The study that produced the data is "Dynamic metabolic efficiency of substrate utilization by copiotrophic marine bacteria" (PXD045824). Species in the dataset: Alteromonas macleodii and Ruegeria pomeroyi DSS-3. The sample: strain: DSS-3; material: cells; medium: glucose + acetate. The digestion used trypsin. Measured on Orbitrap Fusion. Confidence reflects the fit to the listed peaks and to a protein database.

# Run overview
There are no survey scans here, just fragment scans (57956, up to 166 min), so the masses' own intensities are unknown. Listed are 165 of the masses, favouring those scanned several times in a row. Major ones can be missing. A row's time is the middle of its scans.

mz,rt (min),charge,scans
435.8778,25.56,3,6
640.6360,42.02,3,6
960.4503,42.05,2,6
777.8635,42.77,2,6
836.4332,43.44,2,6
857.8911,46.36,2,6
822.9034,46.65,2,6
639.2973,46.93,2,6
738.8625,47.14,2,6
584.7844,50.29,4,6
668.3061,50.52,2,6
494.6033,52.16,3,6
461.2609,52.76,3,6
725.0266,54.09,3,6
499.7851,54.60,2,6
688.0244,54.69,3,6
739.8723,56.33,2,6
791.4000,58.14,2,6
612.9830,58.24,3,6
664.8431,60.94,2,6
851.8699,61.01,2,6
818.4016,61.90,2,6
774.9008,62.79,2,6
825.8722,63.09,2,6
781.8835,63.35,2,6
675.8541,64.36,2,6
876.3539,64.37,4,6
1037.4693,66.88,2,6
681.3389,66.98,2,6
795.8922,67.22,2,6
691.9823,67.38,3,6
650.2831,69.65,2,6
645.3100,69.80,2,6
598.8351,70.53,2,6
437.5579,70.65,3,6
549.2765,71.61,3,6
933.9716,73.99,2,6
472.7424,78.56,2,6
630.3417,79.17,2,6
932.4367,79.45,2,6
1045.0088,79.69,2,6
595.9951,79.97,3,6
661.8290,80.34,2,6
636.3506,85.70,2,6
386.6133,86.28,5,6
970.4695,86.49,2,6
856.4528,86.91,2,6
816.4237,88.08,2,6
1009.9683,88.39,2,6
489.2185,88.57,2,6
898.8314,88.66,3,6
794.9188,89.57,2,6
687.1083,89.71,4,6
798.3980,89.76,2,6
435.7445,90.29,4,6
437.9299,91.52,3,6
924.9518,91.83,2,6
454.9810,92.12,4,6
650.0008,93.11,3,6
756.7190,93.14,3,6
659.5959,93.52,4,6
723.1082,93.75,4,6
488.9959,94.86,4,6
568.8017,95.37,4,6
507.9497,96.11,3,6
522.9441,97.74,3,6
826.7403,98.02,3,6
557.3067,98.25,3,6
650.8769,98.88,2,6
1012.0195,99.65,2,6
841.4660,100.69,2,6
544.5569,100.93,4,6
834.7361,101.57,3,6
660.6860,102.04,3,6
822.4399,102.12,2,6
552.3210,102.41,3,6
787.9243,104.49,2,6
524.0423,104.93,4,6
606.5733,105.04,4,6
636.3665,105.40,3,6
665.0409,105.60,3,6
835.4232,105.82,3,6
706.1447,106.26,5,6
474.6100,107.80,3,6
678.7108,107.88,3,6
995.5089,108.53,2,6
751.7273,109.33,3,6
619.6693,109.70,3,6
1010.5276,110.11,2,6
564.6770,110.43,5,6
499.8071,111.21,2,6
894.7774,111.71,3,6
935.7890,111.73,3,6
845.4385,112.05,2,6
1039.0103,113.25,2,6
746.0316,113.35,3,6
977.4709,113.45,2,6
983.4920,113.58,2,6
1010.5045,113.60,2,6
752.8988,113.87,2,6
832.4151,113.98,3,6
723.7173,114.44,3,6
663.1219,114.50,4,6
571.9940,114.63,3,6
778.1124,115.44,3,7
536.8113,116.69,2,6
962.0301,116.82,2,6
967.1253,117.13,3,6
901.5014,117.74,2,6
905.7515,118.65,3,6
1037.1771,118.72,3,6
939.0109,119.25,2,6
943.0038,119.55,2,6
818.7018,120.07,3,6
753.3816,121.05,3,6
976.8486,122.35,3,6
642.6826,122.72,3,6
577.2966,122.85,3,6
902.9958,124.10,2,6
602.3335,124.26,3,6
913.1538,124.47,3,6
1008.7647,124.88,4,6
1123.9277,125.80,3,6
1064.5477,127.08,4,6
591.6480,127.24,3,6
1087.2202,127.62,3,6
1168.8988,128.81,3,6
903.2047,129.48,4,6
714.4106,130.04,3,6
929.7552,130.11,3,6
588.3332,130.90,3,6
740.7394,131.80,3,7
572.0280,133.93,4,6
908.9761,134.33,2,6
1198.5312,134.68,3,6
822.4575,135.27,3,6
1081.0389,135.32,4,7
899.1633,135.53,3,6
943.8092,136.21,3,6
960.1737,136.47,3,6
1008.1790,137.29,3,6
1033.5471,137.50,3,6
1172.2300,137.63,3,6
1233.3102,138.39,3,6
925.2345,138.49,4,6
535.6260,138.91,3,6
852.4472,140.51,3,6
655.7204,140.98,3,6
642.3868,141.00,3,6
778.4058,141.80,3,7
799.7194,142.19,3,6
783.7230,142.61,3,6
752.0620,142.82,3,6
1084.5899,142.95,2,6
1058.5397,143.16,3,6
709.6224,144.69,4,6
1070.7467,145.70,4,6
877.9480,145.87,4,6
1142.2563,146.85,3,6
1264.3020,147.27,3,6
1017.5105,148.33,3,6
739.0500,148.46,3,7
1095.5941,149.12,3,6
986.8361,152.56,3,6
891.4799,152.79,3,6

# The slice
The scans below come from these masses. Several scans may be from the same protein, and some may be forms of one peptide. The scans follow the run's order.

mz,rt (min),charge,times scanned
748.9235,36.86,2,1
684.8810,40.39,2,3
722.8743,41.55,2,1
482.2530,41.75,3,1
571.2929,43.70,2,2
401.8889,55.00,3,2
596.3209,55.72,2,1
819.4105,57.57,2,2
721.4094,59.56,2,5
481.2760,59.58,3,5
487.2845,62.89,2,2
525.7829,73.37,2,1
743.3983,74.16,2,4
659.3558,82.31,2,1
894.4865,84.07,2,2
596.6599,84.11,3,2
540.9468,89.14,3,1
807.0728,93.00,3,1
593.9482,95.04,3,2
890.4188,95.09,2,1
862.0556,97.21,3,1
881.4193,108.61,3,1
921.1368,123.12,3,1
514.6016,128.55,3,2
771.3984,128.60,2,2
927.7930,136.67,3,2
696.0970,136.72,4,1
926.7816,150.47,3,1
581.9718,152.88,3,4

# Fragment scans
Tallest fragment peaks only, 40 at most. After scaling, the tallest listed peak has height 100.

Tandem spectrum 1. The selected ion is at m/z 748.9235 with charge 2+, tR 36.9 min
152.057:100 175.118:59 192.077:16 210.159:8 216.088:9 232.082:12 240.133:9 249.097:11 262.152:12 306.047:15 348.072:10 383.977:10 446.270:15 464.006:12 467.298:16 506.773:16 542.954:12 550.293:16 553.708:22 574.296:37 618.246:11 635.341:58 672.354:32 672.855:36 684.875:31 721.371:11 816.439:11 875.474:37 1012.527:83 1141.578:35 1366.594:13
Peak labels: y1 +R 175.12 | y4 +SAL 446.27 | y8 875.47 | y9 +H 1012.53 | y9²⁺ 506.77 | y10 +E 1141.58 | y11²⁺ +K 635.34 | y12²⁺ +V 684.88 | b2-H2O 210.16 | b4-H2O 467.30
Likeliest peptide: KVKEHQAMVSALR (firm)
Source protein: Sec translocon accessory complex subunit YajC (yajC, Q5LR10)

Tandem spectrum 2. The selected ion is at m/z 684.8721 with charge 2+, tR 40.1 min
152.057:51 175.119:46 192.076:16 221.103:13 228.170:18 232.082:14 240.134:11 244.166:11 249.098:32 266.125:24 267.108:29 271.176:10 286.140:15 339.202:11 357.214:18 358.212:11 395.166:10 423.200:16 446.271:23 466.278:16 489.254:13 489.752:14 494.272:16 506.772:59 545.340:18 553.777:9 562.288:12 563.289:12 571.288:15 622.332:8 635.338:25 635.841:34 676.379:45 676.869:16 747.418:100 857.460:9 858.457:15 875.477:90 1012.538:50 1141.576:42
Compared with scan 1, this peptide measures about 128.10 Da lighter. The peaks in common include that scan's y1, y4, y8, y9, y9²⁺, y10 and y11²⁺.
Peak labels: y1 +R 175.12 | y4 +SAL 446.27 | y5 +V 545.34 | y6 +M 676.38 | y7 +A 747.42 | y8 +Q 875.48 | y9 +H 1012.54 | y9²⁺ 506.77 | y10 +E 1141.58 | y10²⁺ 571.29 | y11²⁺ +K 635.34 | b2 +VK 228.17 | b3 +E 357.21 | b4 +H 494.27 | b5 +Q 622.33 | y2-NH3 271.18 | y8-H2O 857.46 | y8-NH3 858.46 | y10-H2O²⁺ 562.29 | b3-H2O 339.20 | a4 466.28 | EH-H2O internal 249.10 | HQ internal 266.13 | EH internal 267.11 | EHQ internal 395.17 | y11²⁺ iso1 635.84
Likeliest peptide: VKEHQAMVSALR (firm)
Source protein: Sec translocon accessory complex subunit YajC (yajC, Q5LR10)

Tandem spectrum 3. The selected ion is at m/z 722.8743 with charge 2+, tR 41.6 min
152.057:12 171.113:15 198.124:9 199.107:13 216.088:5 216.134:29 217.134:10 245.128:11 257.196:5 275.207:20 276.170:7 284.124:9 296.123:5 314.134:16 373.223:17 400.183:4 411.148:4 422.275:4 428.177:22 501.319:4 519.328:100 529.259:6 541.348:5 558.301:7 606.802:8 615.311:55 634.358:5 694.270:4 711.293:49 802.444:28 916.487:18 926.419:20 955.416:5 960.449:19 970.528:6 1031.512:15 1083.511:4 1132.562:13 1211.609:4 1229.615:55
Peak labels: y2 +KK 275.21 | y3 +F 422.28 | y4 +P 519.33 | y5 +D 634.36 | y7 +PA 802.44 | y8 +N 916.49 | y9 +D 1031.51 | y10 +T 1132.56 | y11 +P 1229.62 | y11²⁺ 615.31 | b2 +SK 216.13 | b5 +PTD 529.26 | b9 926.42 | y2-H2O 257.20 | y4-H2O 501.32 | y11-H2O 1211.61 | y11-NH3²⁺ 606.80 | b2-H2O 198.12 | b2-NH3 199.11 | PF-CO internal 217.13 | PF internal 245.13 | FK internal 276.17 | PAD internal 284.12 | PTD-H2O internal 296.12 | PTD internal 314.13 | PFK internal 373.22 | PTDN internal 428.18
Likeliest peptide: SKPTDNPADPFKK (firm)
Source protein: Cobaltochelatase subunit CobT (SPO2855, Q5LPJ3)

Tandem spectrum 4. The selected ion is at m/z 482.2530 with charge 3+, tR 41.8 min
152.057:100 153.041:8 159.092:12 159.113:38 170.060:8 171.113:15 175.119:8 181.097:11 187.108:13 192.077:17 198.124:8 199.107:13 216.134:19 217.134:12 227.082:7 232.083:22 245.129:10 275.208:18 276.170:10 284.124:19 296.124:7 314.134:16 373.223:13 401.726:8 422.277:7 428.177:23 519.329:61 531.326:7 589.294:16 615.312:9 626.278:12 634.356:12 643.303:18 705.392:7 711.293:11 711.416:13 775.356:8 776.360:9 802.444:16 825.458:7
The same neutral mass as scan 3, at another charge and at about the same time. Recurring here: that scan's b2, y2, y3, y4, y5, y7 and y11²⁺.
Peak labels: y2 +KK 275.21 | y3 +F 422.28 | y4 +P 519.33 | y5 +D 634.36 | y6 +A 705.39 | y7 +P 802.44 | y7²⁺ 401.73 | y11²⁺ 615.31 | b2 +SK 216.13 | b6 643.30 | b2-H2O 198.12 | b2-NH3 199.11 | b6-NH3 626.28 | PAD internal 284.12 | PTD-H2O internal 296.12 | PTD internal 314.13 | PFK internal 373.22 | PTDN internal 428.18
Likeliest peptide: SKPTDNPADPFKK (firm)
Source protein: Cobaltochelatase subunit CobT (SPO2855, Q5LPJ3)

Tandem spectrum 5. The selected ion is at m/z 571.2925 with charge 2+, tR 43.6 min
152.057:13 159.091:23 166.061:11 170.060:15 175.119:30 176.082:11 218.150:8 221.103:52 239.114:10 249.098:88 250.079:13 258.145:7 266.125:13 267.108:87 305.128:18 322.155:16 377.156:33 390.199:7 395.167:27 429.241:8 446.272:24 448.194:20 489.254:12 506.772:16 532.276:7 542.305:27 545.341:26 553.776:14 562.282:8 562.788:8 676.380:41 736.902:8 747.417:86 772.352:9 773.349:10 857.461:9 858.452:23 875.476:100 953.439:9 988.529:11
Against scan 2, this peptide measures about 227.16 Da lighter. Shared peaks include that scan's y1, y4, y5, y6, y7, y8 and y9²⁺. Moved by the same mass: that scan's b4 to 267.11 (b2 here), b5 to 395.17 (b3 here).
Peak labels: y1 +R 175.12 | y4 +SAL 446.27 | y5 +V 545.34 | y6 +M 676.38 | y7 +A 747.42 | y8 +Q 875.48 | y9²⁺ +H 506.77 | b2 +EH 267.11 | b3 +Q 395.17 | y4-NH3 429.24 | y8-H2O 857.46 | y8-NH3 858.45 | b2-H2O 249.10 | b3-H2O 377.16 | b4-H2O 448.19 | a2 239.11 | p-H2O²⁺ 562.28 | VSA internal 258.15 | HQ internal 266.13 | p-H2O²⁺ iso1 562.79
Likeliest peptide: EHQAMVSALR (firm)
Source protein: Sec translocon accessory complex subunit YajC (yajC, Q5LR10)

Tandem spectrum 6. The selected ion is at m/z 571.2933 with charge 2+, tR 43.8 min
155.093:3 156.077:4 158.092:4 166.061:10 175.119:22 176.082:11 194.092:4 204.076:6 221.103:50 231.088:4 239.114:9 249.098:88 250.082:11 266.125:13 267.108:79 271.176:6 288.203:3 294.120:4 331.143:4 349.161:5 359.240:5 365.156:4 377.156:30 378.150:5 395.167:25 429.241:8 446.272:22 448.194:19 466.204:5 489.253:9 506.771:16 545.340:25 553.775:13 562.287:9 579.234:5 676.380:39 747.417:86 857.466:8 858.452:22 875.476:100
Same precursor as scan 5 and at about the same time. Shared peaks include scan 5's b3, y1, y4, y5, y6, y7, y8 and y9²⁺.
Peak labels: y1 +R 175.12 | y2 +L 288.20 | y3 +A 359.24 | y4 +S 446.27 | y5 +V 545.34 | y6 +M 676.38 | y7 +A 747.42 | y8 +Q 875.48 | y9²⁺ +H 506.77 | b2 +EH 267.11 | b3 +Q 395.17 | b4 +A 466.20 | y1-NH3 158.09 | y2-NH3 271.18 | y4-NH3 429.24 | y8-H2O 857.47 | y8-NH3 858.45 | b2-H2O 249.10 | b3-H2O 377.16 | b4-H2O 448.19 | b5-H2O 579.23 | a2 239.11 | p-H2O²⁺ 562.29 | HQ internal 266.13 | QAM internal 331.14
Likeliest peptide: EHQAMVSALR (firm)
Source protein: Sec translocon accessory complex subunit YajC (yajC, Q5LR10)

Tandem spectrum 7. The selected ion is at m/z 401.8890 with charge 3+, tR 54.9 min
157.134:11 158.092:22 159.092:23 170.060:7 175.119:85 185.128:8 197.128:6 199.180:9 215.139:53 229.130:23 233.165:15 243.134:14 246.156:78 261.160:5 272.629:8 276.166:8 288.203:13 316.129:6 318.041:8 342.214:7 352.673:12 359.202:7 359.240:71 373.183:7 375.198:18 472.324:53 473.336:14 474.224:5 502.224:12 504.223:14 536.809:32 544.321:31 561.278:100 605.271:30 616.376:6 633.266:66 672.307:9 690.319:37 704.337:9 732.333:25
Peak labels: y1 +R 175.12 | y2 +A 246.16 | y3 +L 359.24 | y4 +L 472.32 | y9²⁺ 536.81 | b4 504.22 | b5 +E 633.27 | b6 +V 732.33 | y1-NH3 158.09 | y2-NH3 229.13 | y3-NH3 342.21 | a5 605.27 | a6 704.34 | LA-CO internal 157.13 | LA internal 185.13 | TRD internal 373.18 | TRDE internal 502.22
Likeliest peptide: MTRDEVLLAR (firm)
Source protein: Cobaltochelatase subunit CobT (SPO2855, Q5LPJ3)

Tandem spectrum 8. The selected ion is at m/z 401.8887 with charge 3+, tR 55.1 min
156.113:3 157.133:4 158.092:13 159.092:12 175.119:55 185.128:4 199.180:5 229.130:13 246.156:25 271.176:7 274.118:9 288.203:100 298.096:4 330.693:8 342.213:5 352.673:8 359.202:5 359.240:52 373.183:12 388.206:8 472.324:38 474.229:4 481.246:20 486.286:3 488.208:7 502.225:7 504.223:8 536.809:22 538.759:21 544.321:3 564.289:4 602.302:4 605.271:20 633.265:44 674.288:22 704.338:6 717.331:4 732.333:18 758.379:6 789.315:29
Same precursor as scan 7 and at about the same time. Shared peaks include scan 7's b4, b5, b6, y1, y2, y3, y4 and y9²⁺.
Peak labels: y1 +R 175.12 | y2 +A 246.16 | y3 +L 359.24 | y4 +L 472.32 | y8²⁺ 486.29 | y9²⁺ +T 536.81 | b4 504.22 | b5 +E 633.27 | b6 +V 732.33 | y1-NH3 158.09 | y2-NH3 229.13 | y3-NH3 342.21 | a5 605.27 | a6 704.34 | LA-CO internal 157.13 | LA internal 185.13 | TRD internal 373.18 | TRDE internal 502.23
Likeliest peptide: MTRDEVLLAR (firm)
Source protein: Cobaltochelatase subunit CobT (SPO2855, Q5LPJ3)

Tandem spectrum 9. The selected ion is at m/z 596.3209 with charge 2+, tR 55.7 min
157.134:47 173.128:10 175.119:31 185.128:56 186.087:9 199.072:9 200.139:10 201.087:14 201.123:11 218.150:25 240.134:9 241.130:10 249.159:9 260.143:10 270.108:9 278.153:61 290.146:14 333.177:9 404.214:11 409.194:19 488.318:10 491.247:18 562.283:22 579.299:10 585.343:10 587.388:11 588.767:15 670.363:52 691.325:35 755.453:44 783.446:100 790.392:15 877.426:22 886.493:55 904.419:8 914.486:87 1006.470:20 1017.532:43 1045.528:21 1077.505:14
Peak labels: y2 +MK 278.15 | y3 +M 409.19 | y5 +GL 579.30 | b6 670.36 | b7 +L 783.45 | b8 +M 914.49 | b9 +M 1045.53 | y2-H2O 260.14 | b2-NH3 241.13 | a7 755.45 | a8 886.49 | a9 1017.53
Likeliest peptide: TRQNLGLMMK (firm)
Source protein: Cobaltochelatase subunit CobT (SPO2855, Q5LPJ3)

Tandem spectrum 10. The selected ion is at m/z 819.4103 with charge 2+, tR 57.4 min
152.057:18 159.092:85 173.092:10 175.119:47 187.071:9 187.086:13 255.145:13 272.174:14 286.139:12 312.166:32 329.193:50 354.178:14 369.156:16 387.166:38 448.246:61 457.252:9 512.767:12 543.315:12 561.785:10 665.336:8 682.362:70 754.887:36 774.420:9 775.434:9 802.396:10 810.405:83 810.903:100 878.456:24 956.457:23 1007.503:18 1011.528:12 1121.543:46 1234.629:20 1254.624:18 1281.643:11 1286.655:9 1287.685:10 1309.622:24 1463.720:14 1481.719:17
Peak labels: y1 +R 175.12 | y3 +PG 329.19 | y4 +Q 457.25 | y6 +PQ 682.36 | y8²⁺ +GR 448.25 | y9²⁺ +E 512.77 | y13²⁺ 754.89 | b3 +EAW 387.17 | b8 956.46 | b11 +PQQ 1309.62 | y3-NH3 312.17 | y6-NH3 665.34 | y8-NH3 878.46 | y9-NH3 1007.50 | y10-NH3 1121.54 | y11-NH3 1234.63 | b3-H2O 369.16 | a2 173.09 | p-H2O²⁺ 810.41 | p-NH3²⁺ 810.90 | EG internal 187.07 | PQQ internal 354.18 | W immonium 159.09
Likeliest peptide: EAWLNEGRPQQPGR (firm)
Source protein: Cobaltochelatase subunit CobT (SPO2855, Q5LPJ3)

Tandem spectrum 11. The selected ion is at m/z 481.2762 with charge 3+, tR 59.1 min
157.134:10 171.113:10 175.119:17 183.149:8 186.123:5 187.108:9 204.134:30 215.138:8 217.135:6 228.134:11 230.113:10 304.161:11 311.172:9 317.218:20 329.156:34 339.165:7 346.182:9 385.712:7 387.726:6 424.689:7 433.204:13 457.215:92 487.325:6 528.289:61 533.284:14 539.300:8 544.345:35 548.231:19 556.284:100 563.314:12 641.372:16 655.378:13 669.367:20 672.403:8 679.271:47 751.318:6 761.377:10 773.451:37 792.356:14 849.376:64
Peak labels: y2 +GK 204.13 | y3 +I 317.22 | y5 +GL 487.33 | y6 +G 544.35 | y7 +Q 672.40 | y8 +T 773.45 | b3 +RGD 329.16 | b4 +Q 457.22 | b5 +V 556.28 | b6 +I 669.37 | b7²⁺ +T 385.71 | y2-H2O 186.12 | y2-NH3 187.11 | y7-NH3 655.38 | a5 528.29 | a6 641.37 | GL internal 171.11 | IT internal 215.14 | QV internal 228.13 | TQ internal 230.11
Likeliest peptide: RGDQVITQGGLIGK (firm)
Source protein: Sec translocon accessory complex subunit YajC (yajC, Q5LR10)

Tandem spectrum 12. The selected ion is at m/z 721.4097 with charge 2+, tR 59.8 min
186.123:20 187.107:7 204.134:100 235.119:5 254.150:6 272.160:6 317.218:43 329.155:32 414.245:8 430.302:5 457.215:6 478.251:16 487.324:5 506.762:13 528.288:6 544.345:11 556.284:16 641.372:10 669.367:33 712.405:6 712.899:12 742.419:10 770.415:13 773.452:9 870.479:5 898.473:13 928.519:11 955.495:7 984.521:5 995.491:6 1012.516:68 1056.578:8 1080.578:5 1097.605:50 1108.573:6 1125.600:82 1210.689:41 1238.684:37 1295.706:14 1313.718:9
The same neutral mass as scan 11, in a different charge state. The peaks in common include scan 11's b4, b5, b6, y2, y3, y5, y6 and y8.
Peak labels: y2 +GK 204.13 | y3 +I 317.22 | y4 +L 430.30 | y5 +G 487.32 | y6 +G 544.35 | y8 +TQ 773.45 | b3 +RGD 329.16 | b4 +Q 457.22 | b5 +V 556.28 | b6 +I 669.37 | b7 +T 770.42 | b8 +Q 898.47 | b9 +G 955.50 | b9²⁺ 478.25 | b10 +G 1012.52 | b10²⁺ 506.76 | b11 +L 1125.60 | b12 +I 1238.68 | b13 +G 1295.71 | y2-H2O 186.12 | y2-NH3 187.11 | y12-H2O 1210.69 | b10-NH3 995.49 | b11-NH3 1108.57 | a5 528.29 | a6 641.37 | a7 742.42 | a8 870.48 | a10 984.52 | a11 1097.61 | p-H2O²⁺ 712.41 | p-NH3²⁺ 712.90
Likeliest peptide: RGDQVITQGGLIGK (firm)
Source protein: Sec translocon accessory complex subunit YajC (yajC, Q5LR10)

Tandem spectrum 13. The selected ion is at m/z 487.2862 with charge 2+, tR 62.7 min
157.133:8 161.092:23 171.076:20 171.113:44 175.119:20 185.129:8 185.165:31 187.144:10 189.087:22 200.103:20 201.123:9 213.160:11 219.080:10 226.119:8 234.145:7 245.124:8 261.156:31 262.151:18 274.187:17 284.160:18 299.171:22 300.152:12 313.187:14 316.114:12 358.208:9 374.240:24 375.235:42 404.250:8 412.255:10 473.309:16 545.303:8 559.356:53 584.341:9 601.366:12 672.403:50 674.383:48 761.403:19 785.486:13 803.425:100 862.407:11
Peak labels: y2 +NK 261.16 | y3 +L 374.24 | y4 +V 473.31 | y5 +Q 601.37 | y6 +A 672.40 | y7 +I 785.49 | b2 +ST 189.09 | y5-NH3 584.34 | b2-H2O 171.08 | b3-H2O 284.16 | a2 161.09 | AQV internal 299.17 | IAQ internal 313.19 | IAQV internal 412.26
Likeliest peptide: STIAQVLNK (firm)
Source protein: Sec translocon accessory complex subunit YajC (yajC, Q5LR10)
Looks chimeric with: AVEDAILSR [z=2] - b2 171.11 | y1 175.12 | y2 262.15 | y3 375.24 | y5 559.36 | y6 674.38 | y7 803.43

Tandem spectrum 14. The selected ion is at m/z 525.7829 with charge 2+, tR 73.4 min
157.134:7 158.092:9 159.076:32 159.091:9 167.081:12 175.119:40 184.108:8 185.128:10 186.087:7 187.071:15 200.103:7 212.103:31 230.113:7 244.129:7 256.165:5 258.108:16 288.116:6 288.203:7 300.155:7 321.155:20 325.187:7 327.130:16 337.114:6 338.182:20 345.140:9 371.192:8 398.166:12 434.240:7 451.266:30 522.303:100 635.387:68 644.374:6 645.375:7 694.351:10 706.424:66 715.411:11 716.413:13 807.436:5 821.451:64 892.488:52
Peak labels: y1 +R 175.12 | y2 +Y 338.18 | y3 +L 451.27 | y4 +A 522.30 | y5 +L 635.39 | y6 +A 706.42 | y7 +D 821.45 | y8 +A 892.49 | b2 +GT 159.08 | b3 +A 230.11 | b4 +D 345.14 | y1-NH3 158.09 | y2-NH3 321.16 | y3-NH3 434.24 | b3-H2O 212.10 | b4-H2O 327.13 | b5-H2O 398.17 | AL-CO internal 157.13 | AL internal 185.13 | AD internal 187.07 | ALA internal 256.17 | ADA internal 258.11 | DAL internal 300.16 | ADAL internal 371.19
Likeliest peptide: GTADALALYR (firm)
Source protein: Cobaltochelatase subunit CobT (SPO2855, Q5LPJ3)

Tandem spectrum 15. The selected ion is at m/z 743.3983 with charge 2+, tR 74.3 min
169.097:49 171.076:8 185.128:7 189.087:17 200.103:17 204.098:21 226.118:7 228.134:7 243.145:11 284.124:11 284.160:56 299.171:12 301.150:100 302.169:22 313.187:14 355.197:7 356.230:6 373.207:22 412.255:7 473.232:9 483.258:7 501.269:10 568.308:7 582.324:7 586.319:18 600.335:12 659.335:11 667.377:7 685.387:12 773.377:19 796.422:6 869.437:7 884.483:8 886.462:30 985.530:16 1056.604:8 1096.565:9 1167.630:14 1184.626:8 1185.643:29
Compared with scan 13, this peptide measures about 512.22 Da heavier. Shared peaks include scan 13's b2. Moved by the same mass: scan 13's y2 to 773.38 (y7 here), y3 to 886.46 (y8 here), y4 to 985.53 (y9 here), y6 to 1184.63 (y11 here).
Peak labels: y2 +AN 204.10 | y3 +P 301.15 | y6 +KTE 659.34 | y7 +N 773.38 | y8 +L 886.46 | y9 +V 985.53 | y11 +AQ 1184.63 | b2 +ST 189.09 | b3 +I 302.17 | b4 +A 373.21 | b5 +Q 501.27 | b6 +V 600.34 | b10 1056.60 | b11 +E 1185.64 | y3-NH3 284.12 | y8-NH3 869.44 | y10-NH3 1096.57 | b2-H2O 171.08 | b3-H2O 284.16 | b4-H2O 355.20 | b5-H2O 483.26 | b6-H2O 582.32 | b11-H2O 1167.63 | PA internal 169.10 | IA internal 185.13 | AQ internal 200.10 | QV internal 228.13 | NK internal 243.15 | AQV internal 299.17 | IAQ internal 313.19 | LNK internal 356.23 | IAQV internal 412.26 | NKTE internal 473.23
Likeliest peptide: STIAQVLNKTEPAN (firm)
Source protein: Sec translocon accessory complex subunit YajC (yajC, Q5LR10)

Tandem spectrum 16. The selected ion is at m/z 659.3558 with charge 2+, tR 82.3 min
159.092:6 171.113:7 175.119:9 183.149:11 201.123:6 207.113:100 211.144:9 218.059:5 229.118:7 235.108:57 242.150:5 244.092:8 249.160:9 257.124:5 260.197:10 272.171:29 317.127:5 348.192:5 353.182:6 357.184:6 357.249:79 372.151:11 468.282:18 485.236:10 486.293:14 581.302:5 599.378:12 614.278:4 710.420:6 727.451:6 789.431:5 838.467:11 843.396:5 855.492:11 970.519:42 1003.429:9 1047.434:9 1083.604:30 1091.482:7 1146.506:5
Peak labels: y2 +LK 260.20 | y3 +P 357.25 | y4 +E 486.29 | y5 +L 599.38 | y7 +QQ 855.49 | y8 +D 970.52 | y9 +L 1083.60 | b2 +AY 235.11 | b3 +L 348.19 | y4-H2O 468.28 | y7-NH3 838.47 | a2 207.11 | PL-CO internal 183.15 | LD-CO internal 201.12 | PL internal 211.14 | LD internal 229.12 | QL internal 242.15 | DQ internal 244.09 | QQ internal 257.12 | DQQ internal 372.15 | LDQQ internal 485.24
Likeliest peptide: AYLDQQLEPLK (firm)
Source protein: Cobaltochelatase subunit CobT (SPO2855, Q5LPJ3)

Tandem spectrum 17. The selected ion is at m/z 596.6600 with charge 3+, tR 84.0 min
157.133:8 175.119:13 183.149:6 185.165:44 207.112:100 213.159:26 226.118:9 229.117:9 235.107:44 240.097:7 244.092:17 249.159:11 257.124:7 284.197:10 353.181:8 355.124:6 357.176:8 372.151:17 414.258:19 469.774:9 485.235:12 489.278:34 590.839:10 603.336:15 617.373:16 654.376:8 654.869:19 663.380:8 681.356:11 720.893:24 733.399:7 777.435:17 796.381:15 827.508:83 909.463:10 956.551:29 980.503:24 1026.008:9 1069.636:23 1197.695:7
Against scan 16, this peptide measures about 470.26 Da heavier. Recurring here: scan 16's b2. Shifted by that mass: that scan's y3 to 827.51 (y8 here), y4 to 956.55 (y9 here), y5 to 1069.64 (y10 here).
Peak labels: y1 +R 175.12 | y5 489.28 | y6 +K 617.37 | y8 +PL 827.51 | y8²⁺ 414.26 | y9 +E 956.55 | y10 +L 1069.64 | y11 +Q 1197.70 | y12²⁺ +Q 663.38 | y13²⁺ +D 720.89 | y14²⁺ +L 777.44 | b2 +AY 235.11 | y9-H2O²⁺ 469.77 | y11-NH3²⁺ 590.84 | y12-H2O²⁺ 654.38 | y12-NH3²⁺ 654.87 | a2 207.11 | LD internal 229.12 | DQ internal 244.09 | QQ internal 257.12 | LDQ internal 357.18 | DQQ internal 372.15 | LDQQ internal 485.24
Likeliest peptide: AYLDQQLEPLKGAVSR (firm)
Source protein: Cobaltochelatase subunit CobT (SPO2855, Q5LPJ3)

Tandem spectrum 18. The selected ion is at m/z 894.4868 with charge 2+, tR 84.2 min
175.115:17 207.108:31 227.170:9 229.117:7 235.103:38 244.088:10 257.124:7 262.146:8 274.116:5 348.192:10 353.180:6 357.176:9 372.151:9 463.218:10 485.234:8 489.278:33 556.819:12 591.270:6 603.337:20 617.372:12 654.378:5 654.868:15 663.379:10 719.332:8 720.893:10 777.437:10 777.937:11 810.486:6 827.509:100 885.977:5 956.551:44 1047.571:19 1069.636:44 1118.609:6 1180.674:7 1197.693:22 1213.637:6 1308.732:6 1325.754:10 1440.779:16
Same neutral mass as scan 17, at another charge and at about the same time. The peaks in common include that scan's y6, y8, y9, y10, y11, y12²⁺, y13²⁺ and y14²⁺.
Peak labels: y5 489.28 | y6 +K 617.37 | y8 +PL 827.51 | y9 +E 956.55 | y10 +L 1069.64 | y11 +Q 1197.69 | y12 +Q 1325.75 | y12²⁺ 663.38 | y13 +D 1440.78 | y13²⁺ 720.89 | y14²⁺ +L 777.44 | b3 +AYL 348.19 | b4 +D 463.22 | b6 +QQ 719.33 | y8-NH3 810.49 | y11-NH3 1180.67 | y12-NH3 1308.73 | y12-H2O²⁺ 654.38 | y12-NH3²⁺ 654.87 | p-NH3²⁺ 885.98 | LD internal 229.12 | QQ internal 257.12 | LDQ internal 357.18 | DQQ internal 372.15 | LDQQ internal 485.23 | y14²⁺ iso1 777.94
Likeliest peptide: AYLDQQLEPLKGAVSR (firm)
Source protein: Cobaltochelatase subunit CobT (SPO2855, Q5LPJ3)

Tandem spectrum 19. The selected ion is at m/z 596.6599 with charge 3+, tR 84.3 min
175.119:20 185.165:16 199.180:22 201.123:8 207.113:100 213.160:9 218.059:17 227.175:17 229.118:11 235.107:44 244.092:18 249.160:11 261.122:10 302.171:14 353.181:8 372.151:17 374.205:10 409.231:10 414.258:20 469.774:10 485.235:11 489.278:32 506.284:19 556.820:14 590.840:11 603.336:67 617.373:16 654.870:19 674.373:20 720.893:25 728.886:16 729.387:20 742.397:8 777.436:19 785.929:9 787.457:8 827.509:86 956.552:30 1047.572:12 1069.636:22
The same precursor as scan 17 and at about the same time. The peaks in common include that scan's y5, y6, y8, y8²⁺, y9, y10, y13²⁺ and y14²⁺.
Peak labels: y1 +R 175.12 | y5 489.28 | y6 +K 617.37 | y8 +PL 827.51 | y8²⁺ 414.26 | y9 +E 956.55 | y10 +L 1069.64 | y13²⁺ +DQQ 720.89 | y14²⁺ +L 777.44 | b2 +AY 235.11 | y9-H2O²⁺ 469.77 | y11-NH3²⁺ 590.84 | y12-NH3²⁺ 654.87 | a2 207.11 | LD-CO internal 201.12 | LD internal 229.12 | DQ internal 244.09 | DQQ internal 372.15 | LDQQ internal 485.24
Likeliest peptide: AYLDQQLEPLKGAVSR (firm)
Source protein: Cobaltochelatase subunit CobT (SPO2855, Q5LPJ3)
Looks chimeric with: LLVETDAPYLAPPPHR [z=3] - b2 227.18 | y3 409.23 | y4 506.28 | y5 603.34 | y6 674.37 | b7 742.40 | y7 787.46 | y9 1047.57

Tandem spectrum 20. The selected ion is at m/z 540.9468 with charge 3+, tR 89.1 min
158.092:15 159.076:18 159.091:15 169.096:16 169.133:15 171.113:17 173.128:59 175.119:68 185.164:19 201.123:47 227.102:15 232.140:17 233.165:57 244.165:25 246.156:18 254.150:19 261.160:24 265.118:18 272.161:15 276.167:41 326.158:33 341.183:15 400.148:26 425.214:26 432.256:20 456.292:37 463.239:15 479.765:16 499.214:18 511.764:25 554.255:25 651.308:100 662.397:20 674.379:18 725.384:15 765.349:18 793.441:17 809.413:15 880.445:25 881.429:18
Peak labels: y1 +R 175.12 | y3 +SY 425.21 | y4 +E 554.26 | y5 +P 651.31 | y5²⁺ 326.16 | y6 +N 765.35 | b2 +IG 171.11 | b3 +T 272.16 | y1-NH3 158.09 | b3-H2O 254.15 | b8-H2O 725.38 | a3 244.17
Likeliest peptide: IGTVTGVDLNPESYR (firm)
Source protein: Mce/MlaD domain-containing protein (SPO1007, Q5LUP6)

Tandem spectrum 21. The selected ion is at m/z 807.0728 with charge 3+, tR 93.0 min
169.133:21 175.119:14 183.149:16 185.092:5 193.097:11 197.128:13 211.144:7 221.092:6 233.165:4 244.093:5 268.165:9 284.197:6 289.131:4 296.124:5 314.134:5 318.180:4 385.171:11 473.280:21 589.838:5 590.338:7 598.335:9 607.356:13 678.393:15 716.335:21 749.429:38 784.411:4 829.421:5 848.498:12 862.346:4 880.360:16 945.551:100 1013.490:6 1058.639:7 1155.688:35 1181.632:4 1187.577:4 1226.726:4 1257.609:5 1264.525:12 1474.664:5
Peak labels: y1 +R 175.12 | y5 607.36 | y6 +A 678.39 | y7 +A 749.43 | y8 +V 848.50 | y9 +P 945.55 | y9²⁺ 473.28 | y10 +L 1058.64 | y11 +P 1155.69 | y12 +A 1226.73 | b2 +GY 221.09 | b7 880.36 | b11 1264.53 | b13 +PL 1474.66 | b7-H2O 862.35 | a2 193.10 | PV-CO internal 169.13 | PL-CO internal 183.15 | PS internal 185.09 | PV internal 197.13 | PL internal 211.14 | DQ internal 244.09 | PVA internal 268.17 | C(cam)K internal 289.13 | PSE-H2O internal 296.12 | PSE internal 314.13 | PSEA internal 385.17
Likeliest peptide: GYDQC(cam)KQPSEAPLPVAAGYLVR (firm)
Source protein: Cobaltochelatase subunit CobT (SPO2855, Q5LPJ3)

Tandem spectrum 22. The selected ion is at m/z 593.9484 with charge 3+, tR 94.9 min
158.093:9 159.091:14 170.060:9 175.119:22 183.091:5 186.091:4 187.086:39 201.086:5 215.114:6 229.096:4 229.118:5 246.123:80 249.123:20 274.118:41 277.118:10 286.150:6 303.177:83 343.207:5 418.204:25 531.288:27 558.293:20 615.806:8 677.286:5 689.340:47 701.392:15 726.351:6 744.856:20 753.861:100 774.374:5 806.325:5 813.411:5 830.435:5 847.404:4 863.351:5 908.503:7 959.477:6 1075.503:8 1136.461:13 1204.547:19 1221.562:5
Peak labels: y1 +R 175.12 | y3 +AG 303.18 | y4 +D 418.20 | y5 +L 531.29 | y7 +GI 701.39 | y8 +E 830.44 | y9 +E 959.48 | y10²⁺ +R 558.29 | y11²⁺ +D 615.81 | y12²⁺ +F 689.34 | y13²⁺ +E 753.86 | b2 +SW 274.12 | b9 1136.46 | y1-NH3 158.09 | y2-NH3 215.11 | y3-NH3 286.15 | y8-NH3 813.41 | y13-H2O²⁺ 744.86 | a2 246.12 | LD internal 229.12 | EF-CO internal 249.12 | EF internal 277.12 | W immonium 159.09
Likeliest peptide: SWEFDREEGILDAGR (firm)
Source protein: Cobaltochelatase subunit CobT (SPO2855, Q5LPJ3)

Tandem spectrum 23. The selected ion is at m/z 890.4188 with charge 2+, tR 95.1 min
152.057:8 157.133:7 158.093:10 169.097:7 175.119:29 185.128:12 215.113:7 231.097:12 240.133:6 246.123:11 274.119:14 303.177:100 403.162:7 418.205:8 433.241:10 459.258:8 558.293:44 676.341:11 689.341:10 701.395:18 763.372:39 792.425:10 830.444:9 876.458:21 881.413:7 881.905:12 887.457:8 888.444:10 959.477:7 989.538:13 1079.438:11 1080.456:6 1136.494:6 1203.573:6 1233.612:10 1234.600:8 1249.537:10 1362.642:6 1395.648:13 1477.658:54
Same neutral mass as scan 22, at another charge and at about the same time. Shared peaks include that scan's y1, y3, y4, y7, y8, y9, y10²⁺ and y12²⁺.
Peak labels: y1 +R 175.12 | y3 +AG 303.18 | y4 +D 418.21 | y7 +GIL 701.40 | y8 +E 830.44 | y9 +E 959.48 | y10²⁺ +R 558.29 | y12²⁺ +FD 689.34 | b2 +SW 274.12 | b3 +E 403.16 | b8 1079.44 | b10 +GI 1249.54 | b11 +L 1362.64 | b12 +D 1477.66 | y1-NH3 158.09 | y2-NH3 215.11 | a2 246.12 | p-H2O²⁺ 881.41 | p-NH3²⁺ 881.91
Likeliest peptide: SWEFDREEGILDAGR (firm)
Source protein: Cobaltochelatase subunit CobT (SPO2855, Q5LPJ3)

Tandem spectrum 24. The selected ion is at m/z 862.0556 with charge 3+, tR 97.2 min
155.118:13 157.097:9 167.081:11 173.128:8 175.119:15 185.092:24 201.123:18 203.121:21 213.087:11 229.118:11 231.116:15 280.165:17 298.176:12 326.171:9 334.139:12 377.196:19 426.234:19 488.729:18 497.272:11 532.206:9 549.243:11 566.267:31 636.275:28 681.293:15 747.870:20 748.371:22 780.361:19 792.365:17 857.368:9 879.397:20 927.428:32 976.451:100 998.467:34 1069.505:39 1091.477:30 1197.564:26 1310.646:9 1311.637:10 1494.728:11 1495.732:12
Peak labels: y1 +R 175.12 | y3 +AM 377.20 | y5 +GD 549.24 | y6 +S 636.28 | y8 +GV 792.37 | y9 +S 879.40 | y10 +P 976.45 | y10²⁺ 488.73 | y11 +D 1091.48 | b2 +VM 231.12 | b5 +ADD 532.21 | b8 +PDL 857.37 | a2 203.12
Likeliest peptide: VMADDPDLSVSYTVDPSGVSGDAMR (good)
Source protein: Cobaltochelatase subunit CobT (SPO2855, Q5LPJ3)
Looks chimeric with: VEPSLQAAFVDYGGNR [z=2] - b2 229.12 | b3 326.17 | y5 566.27 | y6 681.29 | y7 780.36 | y8 927.43 | y9 998.47 | y10 1069.51 | y11 1197.56 | y12 1310.65 | y14 1494.73

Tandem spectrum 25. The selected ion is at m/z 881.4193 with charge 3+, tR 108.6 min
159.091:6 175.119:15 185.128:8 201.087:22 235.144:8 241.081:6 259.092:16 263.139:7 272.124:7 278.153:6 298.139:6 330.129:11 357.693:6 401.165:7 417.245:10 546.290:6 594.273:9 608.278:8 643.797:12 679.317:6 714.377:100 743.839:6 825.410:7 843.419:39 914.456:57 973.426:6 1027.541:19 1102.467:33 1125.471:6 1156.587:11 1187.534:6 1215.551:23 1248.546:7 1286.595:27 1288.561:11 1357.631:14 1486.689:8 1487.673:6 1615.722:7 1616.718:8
Peak labels: y1 +R 175.12 | y3 +LE 417.25 | y4 +E 546.29 | y6 +PA 714.38 | y6²⁺ 357.69 | y7 +E 843.42 | y8 +A 914.46 | y9 +L 1027.54 | y10 +E 1156.59 | b2 +VY 263.14 | b8 973.43 | b9 +E 1102.47 | b10 +I 1215.55 | b10²⁺ 608.28 | b11 +A 1286.60 | b11²⁺ 643.80 | b12 +A 1357.63 | b12²⁺ 679.32 | b13²⁺ +E 743.84 | b14 +E 1615.72 | y7-H2O 825.41 | a2 235.14 | IA internal 185.13 | AE internal 201.09 | EE-H2O internal 241.08 | EE internal 259.09 | AAE internal 272.12 | AEP internal 298.14 | AEE internal 330.13 | AAEE internal 401.17 | b14 iso1 1616.72
Likeliest peptide: VYLDTHDEEIAAEELAEPAELER (firm)
Source protein: Cobaltochelatase subunit CobT (SPO2855, Q5LPJ3)

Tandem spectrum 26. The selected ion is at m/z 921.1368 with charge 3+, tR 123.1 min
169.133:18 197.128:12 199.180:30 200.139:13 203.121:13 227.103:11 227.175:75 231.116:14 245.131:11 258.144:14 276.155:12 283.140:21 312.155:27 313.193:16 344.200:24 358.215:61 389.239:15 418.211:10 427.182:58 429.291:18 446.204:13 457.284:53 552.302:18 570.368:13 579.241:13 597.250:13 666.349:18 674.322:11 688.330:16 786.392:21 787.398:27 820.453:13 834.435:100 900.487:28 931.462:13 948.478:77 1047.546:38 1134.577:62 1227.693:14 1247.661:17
Peak labels: y2 +EK 276.16 | y3 +L 389.24 | y4 +Y 552.30 | y5 +N 666.35 | y7 +PA 834.44 | y8 +N 948.48 | y9 +V 1047.55 | y10 +S 1134.58 | y11 +L 1247.66 | y17²⁺ 931.46 | b2 +IL 227.18 | b3 +M 358.22 | b4 +V 457.28 | b5 +I 570.37 | b9 900.49 | y2-H2O 258.14 | a2 199.18 | a4 429.29 | PV-CO internal 169.13 | PV internal 197.13 | MV-CO internal 203.12 | MV internal 231.12 | LM internal 245.13 | NPA internal 283.14 | PVD internal 312.16 | LMV internal 344.20 | PVDD internal 427.18 | PANY internal 446.20 | PANYLE internal 688.33
Likeliest peptide: ILMVISDGAPVDDSTLSVNPANYLEK (firm)
Source protein: Cobaltochelatase subunit CobT (SPO2855, Q5LPJ3)

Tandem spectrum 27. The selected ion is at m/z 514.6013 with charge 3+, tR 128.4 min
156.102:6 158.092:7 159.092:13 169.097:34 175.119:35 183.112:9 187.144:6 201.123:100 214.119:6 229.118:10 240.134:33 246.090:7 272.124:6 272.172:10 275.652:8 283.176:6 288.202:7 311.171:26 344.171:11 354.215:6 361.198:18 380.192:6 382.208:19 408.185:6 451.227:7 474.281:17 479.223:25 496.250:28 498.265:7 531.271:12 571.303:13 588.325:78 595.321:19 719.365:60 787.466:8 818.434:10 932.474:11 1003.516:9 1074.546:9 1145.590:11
Peak labels: y1 +R 175.12 | y2 +W 361.20 | y3 +L 474.28 | y4 +N 588.33 | y5 +M 719.37 | y6 +V 818.43 | y7 +N 932.47 | y8 +A 1003.52 | y9 +A 1074.55 | y10 +A 1145.59 | b2 +DL 229.12 | y1-NH3 158.09 | y2-NH3 344.17 | y4-NH3 571.30 | a2 201.12 | PA internal 169.10 | NV internal 214.12 | PAA internal 240.13 | MN internal 246.09 | PAAA internal 311.17 | PAAAA internal 382.21 | PAAAAN internal 496.25 | W immonium 159.09
Likeliest peptide: DLPAAAANVMNLWR (firm)
Source protein: Cobaltochelatase subunit CobT (SPO2855, Q5LPJ3)

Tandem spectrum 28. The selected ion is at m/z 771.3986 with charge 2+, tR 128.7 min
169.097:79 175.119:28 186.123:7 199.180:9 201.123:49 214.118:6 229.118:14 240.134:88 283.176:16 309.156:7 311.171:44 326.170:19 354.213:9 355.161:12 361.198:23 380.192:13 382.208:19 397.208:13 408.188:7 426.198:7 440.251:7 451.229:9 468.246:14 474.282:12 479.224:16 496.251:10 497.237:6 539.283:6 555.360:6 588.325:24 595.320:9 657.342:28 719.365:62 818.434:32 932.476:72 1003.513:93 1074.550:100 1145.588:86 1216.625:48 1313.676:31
The same neutral mass as scan 27, at another charge and at about the same time. The peaks in common include that scan's y3, y4, y5, y6, y7, y8, y9 and y10.
Peak labels: y1 +R 175.12 | y2 +W 361.20 | y3 +L 474.28 | y4 +N 588.33 | y5 +M 719.37 | y6 +V 818.43 | y7 +N 932.48 | y8 +A 1003.51 | y9 +A 1074.55 | y10 +A 1145.59 | y11 +A 1216.63 | y12 +P 1313.68 | y12²⁺ 657.34 | b2 +DL 229.12 | b3 +P 326.17 | b4 +A 397.21 | b5 +A 468.25 | b6 +A 539.28 | a2 201.12 | a5 440.25 | PA internal 169.10 | NV-CO internal 186.12 | NV internal 214.12 | PAA internal 240.13 | PAAA internal 311.17 | PAAAA internal 382.21 | PAAAAN internal 496.25
Likeliest peptide: DLPAAAANVMNLWR (firm)
Source protein: Cobaltochelatase subunit CobT (SPO2855, Q5LPJ3)

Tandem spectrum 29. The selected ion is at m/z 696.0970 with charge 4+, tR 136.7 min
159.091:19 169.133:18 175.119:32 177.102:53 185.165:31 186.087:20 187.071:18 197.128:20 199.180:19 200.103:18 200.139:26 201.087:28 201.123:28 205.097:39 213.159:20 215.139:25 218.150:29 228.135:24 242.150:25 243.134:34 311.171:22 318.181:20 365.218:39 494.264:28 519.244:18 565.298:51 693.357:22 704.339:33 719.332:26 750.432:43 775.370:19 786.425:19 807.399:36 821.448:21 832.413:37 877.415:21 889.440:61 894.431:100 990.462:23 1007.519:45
Peak labels: y2 +AK 218.15 | y3 +F 365.22 | y4 +E 494.26 | y5 +A 565.30 | y6 +Q 693.36 | y7 +N 807.40 | y8 +S 894.43 | y9 +L 1007.52 | b2 +GF 205.10 | b3 +I 318.18 | b10 990.46 | y2-H2O 200.14 | y2-NH3 201.12 | a2 177.10 | AGG internal 186.09 | TL-H2O internal 197.13 | QA internal 200.10 | AE internal 201.09 | TL internal 215.14 | NL internal 228.14 | IE internal 243.13 | FIEE internal 519.24
Likeliest peptide: GFIEEQAGGTLENLSDILSNQAEFAK (good)
Source protein: Cobaltochelatase subunit CobT (SPO2855, Q5LPJ3)

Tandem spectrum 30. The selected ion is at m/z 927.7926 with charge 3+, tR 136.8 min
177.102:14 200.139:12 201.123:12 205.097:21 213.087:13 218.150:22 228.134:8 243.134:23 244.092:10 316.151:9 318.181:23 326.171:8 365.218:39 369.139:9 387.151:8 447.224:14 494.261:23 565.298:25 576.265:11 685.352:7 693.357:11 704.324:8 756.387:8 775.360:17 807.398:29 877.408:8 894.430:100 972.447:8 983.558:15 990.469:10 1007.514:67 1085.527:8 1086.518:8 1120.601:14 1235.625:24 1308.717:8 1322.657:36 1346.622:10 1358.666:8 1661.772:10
The same neutral mass as scan 29, at another charge and at about the same time. The peaks in common include scan 29's y2, y3, y4, y5, y6, y7, y8 and y9.
Peak labels: y2 +AK 218.15 | y3 +F 365.22 | y4 +E 494.26 | y5 +A 565.30 | y6 +Q 693.36 | y7 +N 807.40 | y8 +S 894.43 | y9 +L 1007.51 | y10 +I 1120.60 | y11 +D 1235.63 | y12 +S 1322.66 | b2 +GF 205.10 | b3 +I 318.18 | b4 +E 447.22 | b5 +E 576.27 | b6 +Q 704.32 | b7 +A 775.36 | b13 1346.62 | b16 +LSD 1661.77 | y2-H2O 200.14 | y2-NH3 201.12 | y8-NH3 877.41 | b10-H2O 972.45 | b11-H2O 1085.53 | b11-NH3 1086.52 | a2 177.10 | NL internal 228.13 | IE internal 243.13 | EN internal 244.09 | LSD internal 316.15 | EEQ-H2O internal 369.14 | EEQ internal 387.15
Likeliest peptide: GFIEEQAGGTLENLSDILSNQAEFAK (firm)
Source protein: Cobaltochelatase subunit CobT (SPO2855, Q5LPJ3)

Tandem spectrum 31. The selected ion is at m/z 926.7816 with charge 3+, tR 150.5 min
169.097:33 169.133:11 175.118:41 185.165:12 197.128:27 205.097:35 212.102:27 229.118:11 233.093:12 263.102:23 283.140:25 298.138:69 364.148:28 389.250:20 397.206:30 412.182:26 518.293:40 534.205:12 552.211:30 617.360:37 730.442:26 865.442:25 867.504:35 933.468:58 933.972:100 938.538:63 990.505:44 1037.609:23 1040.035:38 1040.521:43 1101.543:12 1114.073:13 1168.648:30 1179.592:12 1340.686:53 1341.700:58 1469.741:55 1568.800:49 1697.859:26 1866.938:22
Peak labels: none
Likeliest peptide: no peptide assigned
Seems to contain ions of: FGMTDFVNPAEVEGDMVAHLVELTR [z=3] - y1 175.12 | b2 205.10 | y3 389.25 | y4 518.29 | b5 552.21 | y5 617.36 | y6 730.44 | y7 867.50 | y8 938.54 | y9 1037.61 | y10 1168.65 | y13 1469.74 | y14 1568.80 | y15 1697.86

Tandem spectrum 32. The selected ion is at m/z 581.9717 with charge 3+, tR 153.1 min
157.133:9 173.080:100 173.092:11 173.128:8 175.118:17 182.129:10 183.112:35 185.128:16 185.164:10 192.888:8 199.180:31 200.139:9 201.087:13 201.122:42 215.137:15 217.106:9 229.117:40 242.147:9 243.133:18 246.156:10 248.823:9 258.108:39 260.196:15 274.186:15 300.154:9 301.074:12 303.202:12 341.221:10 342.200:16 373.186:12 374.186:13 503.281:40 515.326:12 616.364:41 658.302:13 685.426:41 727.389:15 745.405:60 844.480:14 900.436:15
Peak labels: y3 +GVK 303.20 | y5 +AE 503.28 | y6 +I 616.36 | y7 +E 745.41 | y8 +V 844.48 | b6 658.30 | b8 +IE 900.44 | y7-H2O 727.39 | AEG internal 258.11 | GEI internal 300.15 | IEV internal 342.20
Likeliest peptide: VKEDGEIEVEIAEGVK (tentative) / VKEDGELEVEIAEGVK (tentative)
Source protein: Sec translocon accessory complex subunit YajC (yajC, Q5LR10)

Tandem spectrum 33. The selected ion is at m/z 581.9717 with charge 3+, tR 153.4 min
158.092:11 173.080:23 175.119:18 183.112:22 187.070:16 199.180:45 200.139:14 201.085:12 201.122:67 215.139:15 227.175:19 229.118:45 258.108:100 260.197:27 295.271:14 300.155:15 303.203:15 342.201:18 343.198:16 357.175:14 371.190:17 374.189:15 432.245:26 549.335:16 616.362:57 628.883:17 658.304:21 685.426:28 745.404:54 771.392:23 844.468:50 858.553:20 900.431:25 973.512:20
Peak labels: y3 +GVK 303.20 | y4 +E 432.25 | y6 +IA 616.36 | y7 +E 745.40 | y8 +V 844.47 | y9 +E 973.51 | b6 658.30 | b7 +I 771.39 | b8 +E 900.43 | AEG internal 258.11 | GEI internal 300.16 | IEV internal 342.20 | AEGV internal 357.18 | IAEG internal 371.19
Likeliest peptide: VKEDGEIEVEIAEGVK (tentative) / VKEDGELEVEIAEGVK (tentative)
Source protein: Sec translocon accessory complex subunit YajC (yajC, Q5LR10)

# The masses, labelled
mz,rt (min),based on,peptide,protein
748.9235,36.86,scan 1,KVKEHQAMVSALR,yajC
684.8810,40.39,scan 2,VKEHQAMVSALR,yajC
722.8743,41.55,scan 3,SKPTDNPADPFKK,Cobaltochelatase subunit CobT (Q5LPJ3)
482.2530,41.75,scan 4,SKPTDNPADPFKK,Cobaltochelatase subunit CobT (Q5LPJ3)
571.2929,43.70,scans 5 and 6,EHQAMVSALR,yajC
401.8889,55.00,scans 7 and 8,MTRDEVLLAR,Cobaltochelatase subunit CobT (Q5LPJ3)
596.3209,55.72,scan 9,TRQNLGLMMK,Cobaltochelatase subunit CobT (Q5LPJ3)
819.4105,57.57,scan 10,EAWLNEGRPQQPGR,Cobaltochelatase subunit CobT (Q5LPJ3)
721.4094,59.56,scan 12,RGDQVITQGGLIGK,yajC
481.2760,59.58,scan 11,RGDQVITQGGLIGK,yajC
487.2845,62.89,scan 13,STIAQVLNK,yajC
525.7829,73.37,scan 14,GTADALALYR,Cobaltochelatase subunit CobT (Q5LPJ3)
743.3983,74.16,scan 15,STIAQVLNKTEPAN,yajC
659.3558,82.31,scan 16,AYLDQQLEPLK,Cobaltochelatase subunit CobT (Q5LPJ3)
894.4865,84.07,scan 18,AYLDQQLEPLKGAVSR,Cobaltochelatase subunit CobT (Q5LPJ3)
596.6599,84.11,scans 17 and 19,AYLDQQLEPLKGAVSR,Cobaltochelatase subunit CobT (Q5LPJ3)
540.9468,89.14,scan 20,IGTVTGVDLNPESYR,Mce/MlaD domain-containing protein (Q5LUP6)
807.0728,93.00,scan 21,GYDQC(cam)KQPSEAPLPVAAGYLVR,Cobaltochelatase subunit CobT (Q5LPJ3)
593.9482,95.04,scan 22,SWEFDREEGILDAGR,Cobaltochelatase subunit CobT (Q5LPJ3)
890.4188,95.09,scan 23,SWEFDREEGILDAGR,Cobaltochelatase subunit CobT (Q5LPJ3)
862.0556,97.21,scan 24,VMADDPDLSVSYTVDPSGVSGDAMR,Cobaltochelatase subunit CobT (Q5LPJ3)
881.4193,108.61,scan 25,VYLDTHDEEIAAEELAEPAELER,Cobaltochelatase subunit CobT (Q5LPJ3)
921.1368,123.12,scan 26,ILMVISDGAPVDDSTLSVNPANYLEK,Cobaltochelatase subunit CobT (Q5LPJ3)
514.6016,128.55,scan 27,DLPAAAANVMNLWR,Cobaltochelatase subunit CobT (Q5LPJ3)
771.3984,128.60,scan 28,DLPAAAANVMNLWR,Cobaltochelatase subunit CobT (Q5LPJ3)
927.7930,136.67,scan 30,GFIEEQAGGTLENLSDILSNQAEFAK,Cobaltochelatase subunit CobT (Q5LPJ3)
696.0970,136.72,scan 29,GFIEEQAGGTLENLSDILSNQAEFAK,Cobaltochelatase subunit CobT (Q5LPJ3)
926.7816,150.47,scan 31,unknown,-
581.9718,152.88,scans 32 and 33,VKEDGEIEVEIAEGVK (I or L uncertain),yajC

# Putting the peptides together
- Scans 1, 2, 5, 6, 11, 12, 13, 15, 32 and 33: 7 peptides of Sec translocon accessory complex subunit YajC (yajC, Q5LR10). These scans cover residues 57-83, 87-102 and 108-121 of its 121 residues.
- Scans 3, 4, 7, 8, 9, 10, 14, 16, 17, 18, 19, 21, 22, 23, 24, 25, 26, 27, 28, 29 and 30: 14 peptides of Cobaltochelatase subunit CobT (SPO2855, Q5LPJ3). These scans cover residues 2-14, 22-46, 54-73, 130-151, 158-197, 309-331, 334-349, 365-379, 459-472, 491-500 and 529-554 of its 625 residues.